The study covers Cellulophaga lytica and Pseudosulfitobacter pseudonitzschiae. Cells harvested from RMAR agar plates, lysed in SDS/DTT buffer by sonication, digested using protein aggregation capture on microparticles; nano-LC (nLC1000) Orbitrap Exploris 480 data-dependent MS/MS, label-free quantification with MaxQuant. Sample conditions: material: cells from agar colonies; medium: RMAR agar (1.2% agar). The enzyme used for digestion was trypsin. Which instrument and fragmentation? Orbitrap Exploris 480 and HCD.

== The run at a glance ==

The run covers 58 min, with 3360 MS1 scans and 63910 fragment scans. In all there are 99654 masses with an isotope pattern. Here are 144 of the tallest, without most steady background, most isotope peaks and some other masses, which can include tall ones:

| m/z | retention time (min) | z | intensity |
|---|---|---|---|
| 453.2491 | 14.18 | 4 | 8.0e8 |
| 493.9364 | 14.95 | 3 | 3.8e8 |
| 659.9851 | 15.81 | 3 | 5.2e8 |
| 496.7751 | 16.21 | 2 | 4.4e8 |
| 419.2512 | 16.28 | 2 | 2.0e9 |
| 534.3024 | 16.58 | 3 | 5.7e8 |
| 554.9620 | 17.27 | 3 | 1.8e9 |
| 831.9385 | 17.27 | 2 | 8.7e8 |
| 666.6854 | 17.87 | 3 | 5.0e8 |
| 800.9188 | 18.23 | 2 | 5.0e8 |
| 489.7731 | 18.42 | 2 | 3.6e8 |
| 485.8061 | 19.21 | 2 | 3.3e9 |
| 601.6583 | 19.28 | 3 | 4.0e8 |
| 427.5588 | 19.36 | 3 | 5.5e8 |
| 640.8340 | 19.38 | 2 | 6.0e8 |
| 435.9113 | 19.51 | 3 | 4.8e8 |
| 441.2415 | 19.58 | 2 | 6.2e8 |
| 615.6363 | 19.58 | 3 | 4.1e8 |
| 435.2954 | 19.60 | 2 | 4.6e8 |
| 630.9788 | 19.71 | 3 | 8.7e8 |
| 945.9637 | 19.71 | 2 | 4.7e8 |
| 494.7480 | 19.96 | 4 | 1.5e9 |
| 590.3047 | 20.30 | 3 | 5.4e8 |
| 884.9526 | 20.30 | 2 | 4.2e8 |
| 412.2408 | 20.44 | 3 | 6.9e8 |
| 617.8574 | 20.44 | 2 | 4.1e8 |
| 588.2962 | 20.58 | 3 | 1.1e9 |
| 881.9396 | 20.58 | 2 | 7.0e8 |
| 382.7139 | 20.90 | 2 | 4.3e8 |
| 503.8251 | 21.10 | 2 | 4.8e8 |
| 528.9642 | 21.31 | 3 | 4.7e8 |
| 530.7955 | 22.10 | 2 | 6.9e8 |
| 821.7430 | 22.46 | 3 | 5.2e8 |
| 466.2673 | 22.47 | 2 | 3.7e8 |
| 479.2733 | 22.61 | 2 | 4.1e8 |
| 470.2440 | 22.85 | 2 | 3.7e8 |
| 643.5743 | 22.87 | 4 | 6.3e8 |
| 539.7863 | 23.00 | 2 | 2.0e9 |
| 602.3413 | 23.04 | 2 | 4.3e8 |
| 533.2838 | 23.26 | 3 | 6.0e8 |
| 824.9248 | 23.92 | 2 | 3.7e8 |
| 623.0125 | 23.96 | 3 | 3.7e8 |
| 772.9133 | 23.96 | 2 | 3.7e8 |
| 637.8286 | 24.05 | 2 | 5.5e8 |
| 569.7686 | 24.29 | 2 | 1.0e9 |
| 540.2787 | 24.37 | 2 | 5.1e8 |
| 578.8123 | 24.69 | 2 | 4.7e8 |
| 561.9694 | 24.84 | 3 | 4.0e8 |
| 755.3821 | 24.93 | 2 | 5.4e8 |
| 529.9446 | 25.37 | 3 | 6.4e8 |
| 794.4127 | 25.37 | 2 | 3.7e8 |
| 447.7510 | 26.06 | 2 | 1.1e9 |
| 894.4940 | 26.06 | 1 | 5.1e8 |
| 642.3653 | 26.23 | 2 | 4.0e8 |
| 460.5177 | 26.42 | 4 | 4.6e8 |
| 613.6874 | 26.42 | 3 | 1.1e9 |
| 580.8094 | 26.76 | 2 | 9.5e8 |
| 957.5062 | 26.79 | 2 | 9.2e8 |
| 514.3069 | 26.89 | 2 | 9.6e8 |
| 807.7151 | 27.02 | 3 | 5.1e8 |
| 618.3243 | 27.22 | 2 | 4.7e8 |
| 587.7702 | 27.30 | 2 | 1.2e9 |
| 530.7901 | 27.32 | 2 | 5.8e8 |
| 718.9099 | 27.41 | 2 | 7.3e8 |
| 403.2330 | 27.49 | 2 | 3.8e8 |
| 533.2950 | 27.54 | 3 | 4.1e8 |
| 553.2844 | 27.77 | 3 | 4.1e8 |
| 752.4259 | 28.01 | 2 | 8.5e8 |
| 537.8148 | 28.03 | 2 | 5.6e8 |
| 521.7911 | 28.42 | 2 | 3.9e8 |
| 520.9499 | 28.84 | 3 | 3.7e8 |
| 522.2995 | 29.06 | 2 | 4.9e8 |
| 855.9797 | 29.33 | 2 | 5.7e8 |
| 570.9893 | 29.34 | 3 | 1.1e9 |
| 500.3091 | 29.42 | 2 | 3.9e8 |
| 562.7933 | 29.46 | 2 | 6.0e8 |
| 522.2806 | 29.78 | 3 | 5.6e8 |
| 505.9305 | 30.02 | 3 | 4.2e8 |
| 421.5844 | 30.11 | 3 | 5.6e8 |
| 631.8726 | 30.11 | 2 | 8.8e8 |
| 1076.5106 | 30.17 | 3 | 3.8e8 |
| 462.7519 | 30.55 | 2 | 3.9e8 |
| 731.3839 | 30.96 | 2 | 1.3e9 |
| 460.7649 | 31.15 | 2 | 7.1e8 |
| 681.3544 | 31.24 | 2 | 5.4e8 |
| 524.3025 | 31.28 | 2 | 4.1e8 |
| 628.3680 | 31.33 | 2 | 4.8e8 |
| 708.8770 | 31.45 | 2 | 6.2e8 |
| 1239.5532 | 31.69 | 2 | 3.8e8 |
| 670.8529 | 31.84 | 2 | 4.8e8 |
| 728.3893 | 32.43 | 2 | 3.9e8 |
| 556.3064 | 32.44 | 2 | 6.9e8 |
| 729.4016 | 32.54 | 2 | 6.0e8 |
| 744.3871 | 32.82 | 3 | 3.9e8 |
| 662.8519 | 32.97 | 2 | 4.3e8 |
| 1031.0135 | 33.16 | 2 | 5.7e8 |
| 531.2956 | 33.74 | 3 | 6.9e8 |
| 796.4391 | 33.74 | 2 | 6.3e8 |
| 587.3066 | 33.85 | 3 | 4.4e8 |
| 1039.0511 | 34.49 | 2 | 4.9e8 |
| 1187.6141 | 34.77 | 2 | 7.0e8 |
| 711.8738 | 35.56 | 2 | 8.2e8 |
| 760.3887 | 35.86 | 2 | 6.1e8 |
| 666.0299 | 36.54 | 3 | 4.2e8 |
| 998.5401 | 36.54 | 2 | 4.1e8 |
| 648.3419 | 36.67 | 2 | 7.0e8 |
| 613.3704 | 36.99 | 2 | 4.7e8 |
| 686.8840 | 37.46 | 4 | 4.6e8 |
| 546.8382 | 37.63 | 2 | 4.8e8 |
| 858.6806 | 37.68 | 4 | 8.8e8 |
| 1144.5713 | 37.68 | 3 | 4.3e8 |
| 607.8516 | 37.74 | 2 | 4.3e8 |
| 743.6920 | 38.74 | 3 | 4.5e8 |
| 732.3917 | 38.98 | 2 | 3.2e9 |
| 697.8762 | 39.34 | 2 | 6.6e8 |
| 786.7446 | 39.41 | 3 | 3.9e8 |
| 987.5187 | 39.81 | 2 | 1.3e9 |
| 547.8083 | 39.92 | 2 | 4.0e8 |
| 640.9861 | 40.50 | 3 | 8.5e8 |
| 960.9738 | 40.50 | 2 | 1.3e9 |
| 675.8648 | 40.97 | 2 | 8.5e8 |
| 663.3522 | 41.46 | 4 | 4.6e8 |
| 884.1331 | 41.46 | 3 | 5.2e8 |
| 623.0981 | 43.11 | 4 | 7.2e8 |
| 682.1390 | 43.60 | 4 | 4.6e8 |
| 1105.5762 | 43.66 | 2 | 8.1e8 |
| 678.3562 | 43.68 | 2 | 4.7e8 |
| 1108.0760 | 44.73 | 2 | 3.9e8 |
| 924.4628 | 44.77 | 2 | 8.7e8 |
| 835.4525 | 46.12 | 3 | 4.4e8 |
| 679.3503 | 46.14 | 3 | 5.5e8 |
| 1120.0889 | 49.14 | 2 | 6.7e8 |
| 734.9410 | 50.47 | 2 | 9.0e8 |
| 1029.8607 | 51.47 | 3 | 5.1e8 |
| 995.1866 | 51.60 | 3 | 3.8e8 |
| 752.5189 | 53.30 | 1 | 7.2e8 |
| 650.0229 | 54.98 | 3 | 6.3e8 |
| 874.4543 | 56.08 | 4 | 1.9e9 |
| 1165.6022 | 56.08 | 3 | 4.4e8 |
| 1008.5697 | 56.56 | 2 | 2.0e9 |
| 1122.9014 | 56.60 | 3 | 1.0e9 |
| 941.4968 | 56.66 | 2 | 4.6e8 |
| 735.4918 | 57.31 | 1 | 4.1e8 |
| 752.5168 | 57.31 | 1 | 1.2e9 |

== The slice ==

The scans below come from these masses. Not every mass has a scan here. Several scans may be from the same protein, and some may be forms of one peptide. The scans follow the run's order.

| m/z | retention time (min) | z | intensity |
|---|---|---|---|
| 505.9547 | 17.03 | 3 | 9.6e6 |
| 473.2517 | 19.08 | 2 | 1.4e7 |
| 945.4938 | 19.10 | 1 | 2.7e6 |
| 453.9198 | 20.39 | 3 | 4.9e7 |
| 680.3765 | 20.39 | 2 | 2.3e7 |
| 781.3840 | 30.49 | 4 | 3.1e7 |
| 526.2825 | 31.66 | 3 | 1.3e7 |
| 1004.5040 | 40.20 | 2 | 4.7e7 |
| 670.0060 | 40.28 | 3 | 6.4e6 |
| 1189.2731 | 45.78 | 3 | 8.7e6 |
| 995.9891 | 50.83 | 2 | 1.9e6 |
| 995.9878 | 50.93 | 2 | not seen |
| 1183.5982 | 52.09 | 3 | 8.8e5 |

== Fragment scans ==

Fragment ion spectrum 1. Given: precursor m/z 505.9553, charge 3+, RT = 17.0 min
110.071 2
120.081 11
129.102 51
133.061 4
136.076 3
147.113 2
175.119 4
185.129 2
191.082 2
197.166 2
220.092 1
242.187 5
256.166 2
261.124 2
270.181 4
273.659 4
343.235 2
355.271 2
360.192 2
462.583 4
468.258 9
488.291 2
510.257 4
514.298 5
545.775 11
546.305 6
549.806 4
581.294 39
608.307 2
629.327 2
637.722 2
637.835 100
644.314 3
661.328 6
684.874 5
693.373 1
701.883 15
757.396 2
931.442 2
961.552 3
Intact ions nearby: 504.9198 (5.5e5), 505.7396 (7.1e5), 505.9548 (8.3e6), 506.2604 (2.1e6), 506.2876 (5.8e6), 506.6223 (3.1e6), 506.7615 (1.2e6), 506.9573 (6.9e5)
Suggested sequence: IKLAAAC[+71.0371]LDSQRR
Estimated probability: 90%
Source protein: Butyryl-CoA dehydrogenase (Celly_2543, F0RIL6)
Peak annotations:
- y1, 175.119
- int. LA, 185.129
- b2, 242.187
- int. LAA, 256.166
- y4^2, 273.659
- b3, 355.271
- y12^3, 468.258
- y8^2, 510.257
- y9^2, 545.775
- y10^2, 581.294
- y11-17^2, 629.327
- y11^2, 637.835
- y5-17, 644.314
- y12-17^2, 693.373
- y12^2, 701.883
- y6-17, 757.396
- y7-17, 931.442

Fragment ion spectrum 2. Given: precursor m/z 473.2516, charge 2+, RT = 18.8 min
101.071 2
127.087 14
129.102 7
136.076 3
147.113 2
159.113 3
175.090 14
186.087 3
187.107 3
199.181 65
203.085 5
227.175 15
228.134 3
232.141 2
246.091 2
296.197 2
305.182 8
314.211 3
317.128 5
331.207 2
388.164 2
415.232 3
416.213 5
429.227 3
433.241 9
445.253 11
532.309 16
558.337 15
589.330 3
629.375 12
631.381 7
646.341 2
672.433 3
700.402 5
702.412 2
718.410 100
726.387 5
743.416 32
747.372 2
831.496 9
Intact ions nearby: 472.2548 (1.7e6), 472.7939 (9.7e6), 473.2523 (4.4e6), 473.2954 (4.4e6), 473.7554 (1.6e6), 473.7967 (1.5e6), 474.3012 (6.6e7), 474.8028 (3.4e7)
Suggested sequence: AMNALNVGR
Estimated probability: 99%
Source protein: Butyryl-CoA dehydrogenase (Celly_2543, F0RIL6)
Peak annotations:
- a2, 175.090
- b2, 203.085
- y2, 232.141
- b3, 317.128
- y3, 331.207
- b4, 388.164
- y4, 445.253
- y5, 558.337
- y6, 629.375
- y7-17, 726.387
- y7, 743.416

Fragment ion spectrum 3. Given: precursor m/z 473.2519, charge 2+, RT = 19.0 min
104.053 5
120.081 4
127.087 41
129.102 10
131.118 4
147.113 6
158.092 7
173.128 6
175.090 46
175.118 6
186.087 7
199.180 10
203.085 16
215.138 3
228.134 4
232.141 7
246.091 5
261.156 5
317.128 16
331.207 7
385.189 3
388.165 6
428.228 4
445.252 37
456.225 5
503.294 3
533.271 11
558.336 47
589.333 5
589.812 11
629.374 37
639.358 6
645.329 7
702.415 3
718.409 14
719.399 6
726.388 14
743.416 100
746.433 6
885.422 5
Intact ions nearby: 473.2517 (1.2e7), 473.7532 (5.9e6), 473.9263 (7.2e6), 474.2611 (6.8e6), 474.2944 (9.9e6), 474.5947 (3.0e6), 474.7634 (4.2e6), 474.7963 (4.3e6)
The same precursor as scan 2 and at about the same time. Recurring here: scan 2's b3, b4, y2, y3, y4, y5, y6 and y7.
Suggested sequence: AMNALNVGR
Estimated probability: 99%
Source protein: Butyryl-CoA dehydrogenase (Celly_2543, F0RIL6)
Peak annotations:
- imm M, 104.053
- y1-17, 158.092
- a2, 175.090
- y1, 175.118
- int. NA, 186.087
- b2, 203.085
- int. LN, 228.134
- y2, 232.141
- int. MN, 246.091
- b3, 317.128
- y3, 331.207
- b4, 388.165
- y4-17, 428.228
- y4, 445.252
- y5, 558.336
- y6, 629.374
- y7-17, 726.388
- y7, 743.416

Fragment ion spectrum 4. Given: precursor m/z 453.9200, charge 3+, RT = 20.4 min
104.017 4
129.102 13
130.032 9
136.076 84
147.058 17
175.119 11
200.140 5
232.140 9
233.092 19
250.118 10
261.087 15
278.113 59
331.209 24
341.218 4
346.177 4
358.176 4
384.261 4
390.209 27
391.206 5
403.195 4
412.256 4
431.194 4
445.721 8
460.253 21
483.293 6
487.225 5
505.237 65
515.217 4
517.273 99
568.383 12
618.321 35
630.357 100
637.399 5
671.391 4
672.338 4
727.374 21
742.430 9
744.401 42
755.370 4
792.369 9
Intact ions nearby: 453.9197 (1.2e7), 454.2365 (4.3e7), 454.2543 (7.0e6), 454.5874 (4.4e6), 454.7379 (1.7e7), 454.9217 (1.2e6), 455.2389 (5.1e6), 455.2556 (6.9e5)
Suggested sequence: IKLAAAC[+71.0371]LDSQR
Estimated probability: 90%
Source protein: Butyryl-CoA dehydrogenase (Celly_2543, F0RIL6)
Peak annotations:
- y1, 175.119
- int. KLAA, 384.261
- y3, 390.209
- y4-18, 487.225
- y4, 505.237
- b6, 568.383
- y5, 618.321
- b7, 742.430
- y6, 792.369
Probably co-isolated: YNLGEVGR [z=2] - y2 232.140, b2 278.113, y3 331.209, y4 460.253, y5 517.273, y6 630.357, y7 744.401

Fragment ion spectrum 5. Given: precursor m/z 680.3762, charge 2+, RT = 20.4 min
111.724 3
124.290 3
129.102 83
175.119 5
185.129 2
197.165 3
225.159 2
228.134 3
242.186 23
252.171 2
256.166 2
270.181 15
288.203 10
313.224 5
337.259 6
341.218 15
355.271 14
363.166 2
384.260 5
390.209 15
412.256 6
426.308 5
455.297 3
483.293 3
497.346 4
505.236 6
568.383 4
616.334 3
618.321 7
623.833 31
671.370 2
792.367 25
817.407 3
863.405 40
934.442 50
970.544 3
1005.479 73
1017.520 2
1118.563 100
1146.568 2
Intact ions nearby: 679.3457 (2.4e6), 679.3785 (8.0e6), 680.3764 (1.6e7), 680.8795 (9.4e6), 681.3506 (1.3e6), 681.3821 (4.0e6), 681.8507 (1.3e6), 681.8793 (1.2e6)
The same neutral mass as scan 4, in a different charge state and at about the same time. Shared peaks include that scan's b6, y1, y3, y4, y5 and y6.
Suggested sequence: IKLAAAC[+71.0371]LDSQR
Estimated probability: 90%
Source protein: Butyryl-CoA dehydrogenase (Celly_2543, F0RIL6)
Peak annotations:
- y1, 175.119
- int. LA, 185.129
- b2-17, 225.159
- b2, 242.186
- int. LAA, 256.166
- int. KLA, 313.224
- b3-18, 337.259
- b3, 355.271
- int. KLAA, 384.260
- y3, 390.209
- b4, 426.308
- b5, 497.346
- y4, 505.236
- b6, 568.383
- y5, 618.321
- y11^2, 623.833
- precursor-18^2, 671.370
- y6, 792.367
- y7, 863.405
- y8, 934.442
- b9, 970.544
- y9, 1005.479
- y10, 1118.563

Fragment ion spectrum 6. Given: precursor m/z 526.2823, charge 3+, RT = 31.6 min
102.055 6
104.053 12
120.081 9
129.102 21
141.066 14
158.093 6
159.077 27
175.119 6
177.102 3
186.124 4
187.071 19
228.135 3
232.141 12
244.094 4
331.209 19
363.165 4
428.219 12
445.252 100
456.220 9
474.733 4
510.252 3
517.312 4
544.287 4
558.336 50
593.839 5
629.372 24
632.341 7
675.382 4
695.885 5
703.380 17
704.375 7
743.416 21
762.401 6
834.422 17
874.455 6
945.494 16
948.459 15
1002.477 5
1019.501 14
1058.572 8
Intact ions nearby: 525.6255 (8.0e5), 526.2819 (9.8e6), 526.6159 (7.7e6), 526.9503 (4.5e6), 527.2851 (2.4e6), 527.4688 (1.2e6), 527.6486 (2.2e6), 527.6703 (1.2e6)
Relative to scan 3, this peptide measures about 631.34 Da heavier. The peaks in common include scan 3's y1, y2, y3, y4, y5, y6 and y7. Moved by the same mass: scan 3's b2 to 834.422 (b8 here), b3 to 948.459 (b9 here), b4 to 1019.501 (b10 here).
Suggested sequence: GEGFKIAMNALNVGR
Estimated probability: 99%
Source protein: Butyryl-CoA dehydrogenase (Celly_2543, F0RIL6)
Peak annotations:
- imm E, 102.055
- imm M, 104.053
- imm F, 120.081
- y1-17, 158.093
- a2, 159.077
- y1, 175.119
- b2, 187.071
- int. LN, 228.135
- y2, 232.141
- b3, 244.094
- y3, 331.209
- y4, 445.252
- b9^2, 474.733
- b10^2, 510.252
- y5, 558.336
- y11^2, 593.839
- y6, 629.372
- b6, 632.341
- a7, 675.382
- y13^2, 695.885
- b7, 703.380
- y7, 743.416
- b8, 834.422
- y8, 874.455
- y9, 945.494
- b9, 948.459
- b10-17, 1002.477
- b10, 1019.501
- y10, 1058.572

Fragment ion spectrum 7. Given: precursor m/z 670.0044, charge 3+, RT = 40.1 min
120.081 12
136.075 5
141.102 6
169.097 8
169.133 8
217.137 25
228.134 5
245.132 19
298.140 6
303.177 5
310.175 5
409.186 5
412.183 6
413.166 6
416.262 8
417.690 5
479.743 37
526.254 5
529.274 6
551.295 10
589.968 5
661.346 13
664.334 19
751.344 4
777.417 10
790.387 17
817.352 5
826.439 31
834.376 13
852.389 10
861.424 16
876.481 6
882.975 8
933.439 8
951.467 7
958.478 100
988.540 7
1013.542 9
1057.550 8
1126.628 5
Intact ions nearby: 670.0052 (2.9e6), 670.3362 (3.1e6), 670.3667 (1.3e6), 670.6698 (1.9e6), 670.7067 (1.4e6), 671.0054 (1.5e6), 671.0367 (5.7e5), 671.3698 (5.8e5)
Suggested sequence: QVFFNDTVVPAENMLAGR
Estimated probability: 99%
Source protein: Butyryl-CoA dehydrogenase (Celly_2543, F0RIL6)
Peak annotations:
- imm F, 120.081
- int. PA-28, 141.102
- int. PA, 169.097
- int. ML-28, 217.137
- b2, 228.134
- int. ML, 245.132
- int. PAE, 298.140
- y3, 303.177
- int. FFN, 409.186
- int. PAEN, 412.183
- y4, 416.262
- y9^2, 479.743
- y10^2, 529.274
- y6, 661.346
- precursor-17^3, 664.334
- b6, 751.344
- y7, 790.387
- b7-18, 834.376
- b7, 852.389
- y8, 861.424
- b8-18, 933.439
- b8, 951.467
- y9, 958.478
- y10, 1057.550

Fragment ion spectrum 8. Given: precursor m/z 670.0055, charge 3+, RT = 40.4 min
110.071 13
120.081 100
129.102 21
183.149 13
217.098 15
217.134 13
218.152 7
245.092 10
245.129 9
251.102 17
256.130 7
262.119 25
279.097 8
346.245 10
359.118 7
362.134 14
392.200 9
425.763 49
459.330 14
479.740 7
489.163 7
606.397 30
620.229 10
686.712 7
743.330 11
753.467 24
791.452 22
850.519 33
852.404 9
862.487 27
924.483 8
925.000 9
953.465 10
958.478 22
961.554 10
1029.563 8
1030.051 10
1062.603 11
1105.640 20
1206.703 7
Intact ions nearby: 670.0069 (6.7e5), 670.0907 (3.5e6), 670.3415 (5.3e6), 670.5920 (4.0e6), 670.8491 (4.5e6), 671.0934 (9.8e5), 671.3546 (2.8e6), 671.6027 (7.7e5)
The same precursor as scan 7 and at about the same time. Recurring here: that scan's b7, y9 and y9^2.
Suggested sequence: QVFFNDTVVPAENMLAGR
Estimated probability: 60%
Close rivals: none of these, probability 40%
Source protein: Butyryl-CoA dehydrogenase (Celly_2543, F0RIL6), if the peptide is right
Peak annotations:
- imm F, 120.081
- y9^2, 479.740
- b7, 852.404
- y9, 958.478

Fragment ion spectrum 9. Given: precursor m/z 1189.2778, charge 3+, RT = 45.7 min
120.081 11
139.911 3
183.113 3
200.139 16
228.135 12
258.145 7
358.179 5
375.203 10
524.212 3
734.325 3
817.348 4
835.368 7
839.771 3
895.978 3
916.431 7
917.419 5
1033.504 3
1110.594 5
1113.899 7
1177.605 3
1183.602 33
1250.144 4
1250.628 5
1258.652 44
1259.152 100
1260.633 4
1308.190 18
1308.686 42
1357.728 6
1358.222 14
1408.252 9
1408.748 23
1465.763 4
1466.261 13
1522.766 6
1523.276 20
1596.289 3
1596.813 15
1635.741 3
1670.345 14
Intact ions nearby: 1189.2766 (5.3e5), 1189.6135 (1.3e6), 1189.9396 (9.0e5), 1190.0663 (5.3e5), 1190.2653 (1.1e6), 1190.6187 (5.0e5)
Relative to scan 7, the neutral mass is about 1557.82 Da heavier. The peaks in common include scan 7's b2. Shifted by that mass, divided by the ion's charge: scan 7's y9^2 to 1258.652 (y24^2 here), y10^2 to 1308.190 (y25^2 here).
Suggested sequence: QVFFNDTVVPAENMLAGRGEGFKIAMNALNVGR
Estimated probability: 90%
Source protein: Butyryl-CoA dehydrogenase (Celly_2543, F0RIL6)
Peak annotations:
- imm F, 120.081
- a2, 200.139
- b2, 228.135
- b3-17, 358.179
- b3, 375.203
- b6-17, 734.325
- b7-17, 835.368
- b9-17, 1033.504
- precursor-17^3, 1183.602
- y24-17^2, 1250.144
- y24^2, 1258.652
- y24^2+i, 1259.152
- y25^2, 1308.190
- y25^2+i, 1308.686
- y26^2, 1357.728
- y26^2+i, 1358.222
- y27^2, 1408.252
- y27^2+i, 1408.748
- y28^2, 1465.763
- y28^2+i, 1466.261
- y29^2, 1522.766
- y29^2+i, 1523.276
- y30^2, 1596.289

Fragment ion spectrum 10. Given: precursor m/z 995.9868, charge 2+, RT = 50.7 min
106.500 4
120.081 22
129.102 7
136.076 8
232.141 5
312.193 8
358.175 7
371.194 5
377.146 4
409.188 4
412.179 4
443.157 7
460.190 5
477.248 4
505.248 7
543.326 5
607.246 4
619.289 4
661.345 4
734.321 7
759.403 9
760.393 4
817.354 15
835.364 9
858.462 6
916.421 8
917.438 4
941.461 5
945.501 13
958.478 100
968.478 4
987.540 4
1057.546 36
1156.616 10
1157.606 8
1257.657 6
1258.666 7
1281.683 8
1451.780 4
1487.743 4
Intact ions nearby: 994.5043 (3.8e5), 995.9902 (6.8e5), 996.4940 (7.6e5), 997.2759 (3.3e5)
Against scan 7, this peptide measures about 17.03 Da lighter. Shared peaks include scan 7's y6, y9 and y10. Shifted by that mass: scan 7's b6 to 734.321, b7 to 835.364.
Suggested sequence: [Gln->pyro-Glu]-QVFFNDTVVPAENMLAGR
Estimated probability: 99%
Source protein: Butyryl-CoA dehydrogenase (Celly_2543, F0RIL6)
Peak annotations:
- imm F, 120.081
- y2, 232.141
- b3, 358.175
- int. FND, 377.146
- int. FFN, 409.188
- a4, 477.248
- b4, 505.248
- b5, 619.289
- y6, 661.345
- b6, 734.321
- b7-18, 817.354
- b7, 835.364
- b8-18, 916.421
- y9-17, 941.461
- y9, 958.478
- y10, 1057.546
- y11, 1156.616
- y12, 1257.657
- y12+i, 1258.666

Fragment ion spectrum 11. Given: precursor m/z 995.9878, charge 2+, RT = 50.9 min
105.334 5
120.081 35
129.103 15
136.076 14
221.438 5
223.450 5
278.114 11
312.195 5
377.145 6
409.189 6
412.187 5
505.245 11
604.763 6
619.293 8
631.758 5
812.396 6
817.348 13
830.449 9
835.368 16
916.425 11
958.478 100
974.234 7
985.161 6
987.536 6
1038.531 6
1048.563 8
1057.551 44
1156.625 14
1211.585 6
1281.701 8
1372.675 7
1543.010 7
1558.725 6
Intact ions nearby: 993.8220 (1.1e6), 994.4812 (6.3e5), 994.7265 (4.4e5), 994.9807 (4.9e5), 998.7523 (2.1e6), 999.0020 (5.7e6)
The same precursor as scan 10 and at about the same time. Shared peaks include that scan's b4, b5, b7, y9, y10 and y11.
Suggested sequence: [Gln->pyro-Glu]-QVFFNDTVVPAENMLAGR
Estimated probability: 90%
Source protein: Butyryl-CoA dehydrogenase (Celly_2543, F0RIL6)
Peak annotations:
- imm F, 120.081
- int. FND, 377.145
- int. FFN, 409.189
- int. PAEN, 412.187
- b4, 505.245
- b5, 619.293
- b7-18, 817.348
- b7, 835.368
- b8-18, 916.425
- y9, 958.478
- y10, 1057.551
- y11, 1156.625
- y13, 1372.675

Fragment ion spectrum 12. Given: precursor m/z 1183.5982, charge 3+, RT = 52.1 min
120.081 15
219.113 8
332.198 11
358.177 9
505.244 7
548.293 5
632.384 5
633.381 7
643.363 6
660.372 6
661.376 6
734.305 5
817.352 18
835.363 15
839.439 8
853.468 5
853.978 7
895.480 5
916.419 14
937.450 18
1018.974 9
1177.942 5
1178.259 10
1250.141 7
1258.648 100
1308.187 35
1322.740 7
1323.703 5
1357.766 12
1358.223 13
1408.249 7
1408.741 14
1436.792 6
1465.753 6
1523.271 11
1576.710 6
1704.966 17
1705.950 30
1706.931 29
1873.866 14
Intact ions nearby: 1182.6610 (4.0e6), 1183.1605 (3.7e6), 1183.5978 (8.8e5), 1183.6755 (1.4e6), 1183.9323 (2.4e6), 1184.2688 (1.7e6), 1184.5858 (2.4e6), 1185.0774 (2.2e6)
Compared with scan 9, this peptide measures about 17.04 Da lighter. Recurring here: scan 9's y24^2, y25^2, y27^2 and y28^2.
Suggested sequence: [Gln->pyro-Glu]-QVFFNDTVVPAENMLAGRGEGFKIAMNALNVGR
Estimated probability: 90%
Source protein: Butyryl-CoA dehydrogenase (Celly_2543, F0RIL6)
Peak annotations:
- imm F, 120.081
- b3, 358.177
- b4, 505.244
- b7-18, 817.352
- b7, 835.363
- y17^2, 895.480
- b8-18, 916.419
- y24-17^2, 1250.141
- y24^2, 1258.648
- y25^2, 1308.187
- y27^2, 1408.249
- y27^2+i, 1408.741
- y28^2, 1465.753

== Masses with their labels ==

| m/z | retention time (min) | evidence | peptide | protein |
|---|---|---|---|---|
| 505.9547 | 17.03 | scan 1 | IKLAAAC[+71.0371]LDSQRR | Butyryl-CoA dehydrogenase (F0RIL6) |
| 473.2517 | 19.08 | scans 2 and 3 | AMNALNVGR | Butyryl-CoA dehydrogenase (F0RIL6) |
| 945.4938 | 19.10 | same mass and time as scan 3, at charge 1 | AMNALNVGR | Butyryl-CoA dehydrogenase (F0RIL6) |
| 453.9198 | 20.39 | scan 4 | IKLAAAC[+71.0371]LDSQR | Butyryl-CoA dehydrogenase (F0RIL6) |
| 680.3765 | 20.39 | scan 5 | IKLAAAC[+71.0371]LDSQR | Butyryl-CoA dehydrogenase (F0RIL6) |
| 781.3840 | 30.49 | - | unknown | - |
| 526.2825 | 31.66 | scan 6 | GEGFKIAMNALNVGR | Butyryl-CoA dehydrogenase (F0RIL6) |
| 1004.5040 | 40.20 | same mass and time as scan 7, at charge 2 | QVFFNDTVVPAENMLAGR | Butyryl-CoA dehydrogenase (F0RIL6) |
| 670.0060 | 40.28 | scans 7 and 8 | QVFFNDTVVPAENMLAGR | Butyryl-CoA dehydrogenase (F0RIL6) |
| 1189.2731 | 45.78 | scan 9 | QVFFNDTVVPAENMLAGRGEGFKIAMNALNVGR | Butyryl-CoA dehydrogenase (F0RIL6) |
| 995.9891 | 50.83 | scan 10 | [Gln->pyro-Glu]-QVFFNDTVVPAENMLAGR | Butyryl-CoA dehydrogenase (F0RIL6) |
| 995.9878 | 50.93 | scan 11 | [Gln->pyro-Glu]-QVFFNDTVVPAENMLAGR | Butyryl-CoA dehydrogenase (F0RIL6) |
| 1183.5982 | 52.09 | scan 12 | [Gln->pyro-Glu]-QVFFNDTVVPAENMLAGRGEGFKIAMNALNVGR | Butyryl-CoA dehydrogenase (F0RIL6) |

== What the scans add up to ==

- Scans 1, 2, 3, 4, 5, 6, 7, 9, 10, 11 and 12: 6 peptides of Butyryl-CoA dehydrogenase (Celly_2543, F0RIL6). These scans cover residues 239-284 of its 602 residues. Scan 8 may belong here too.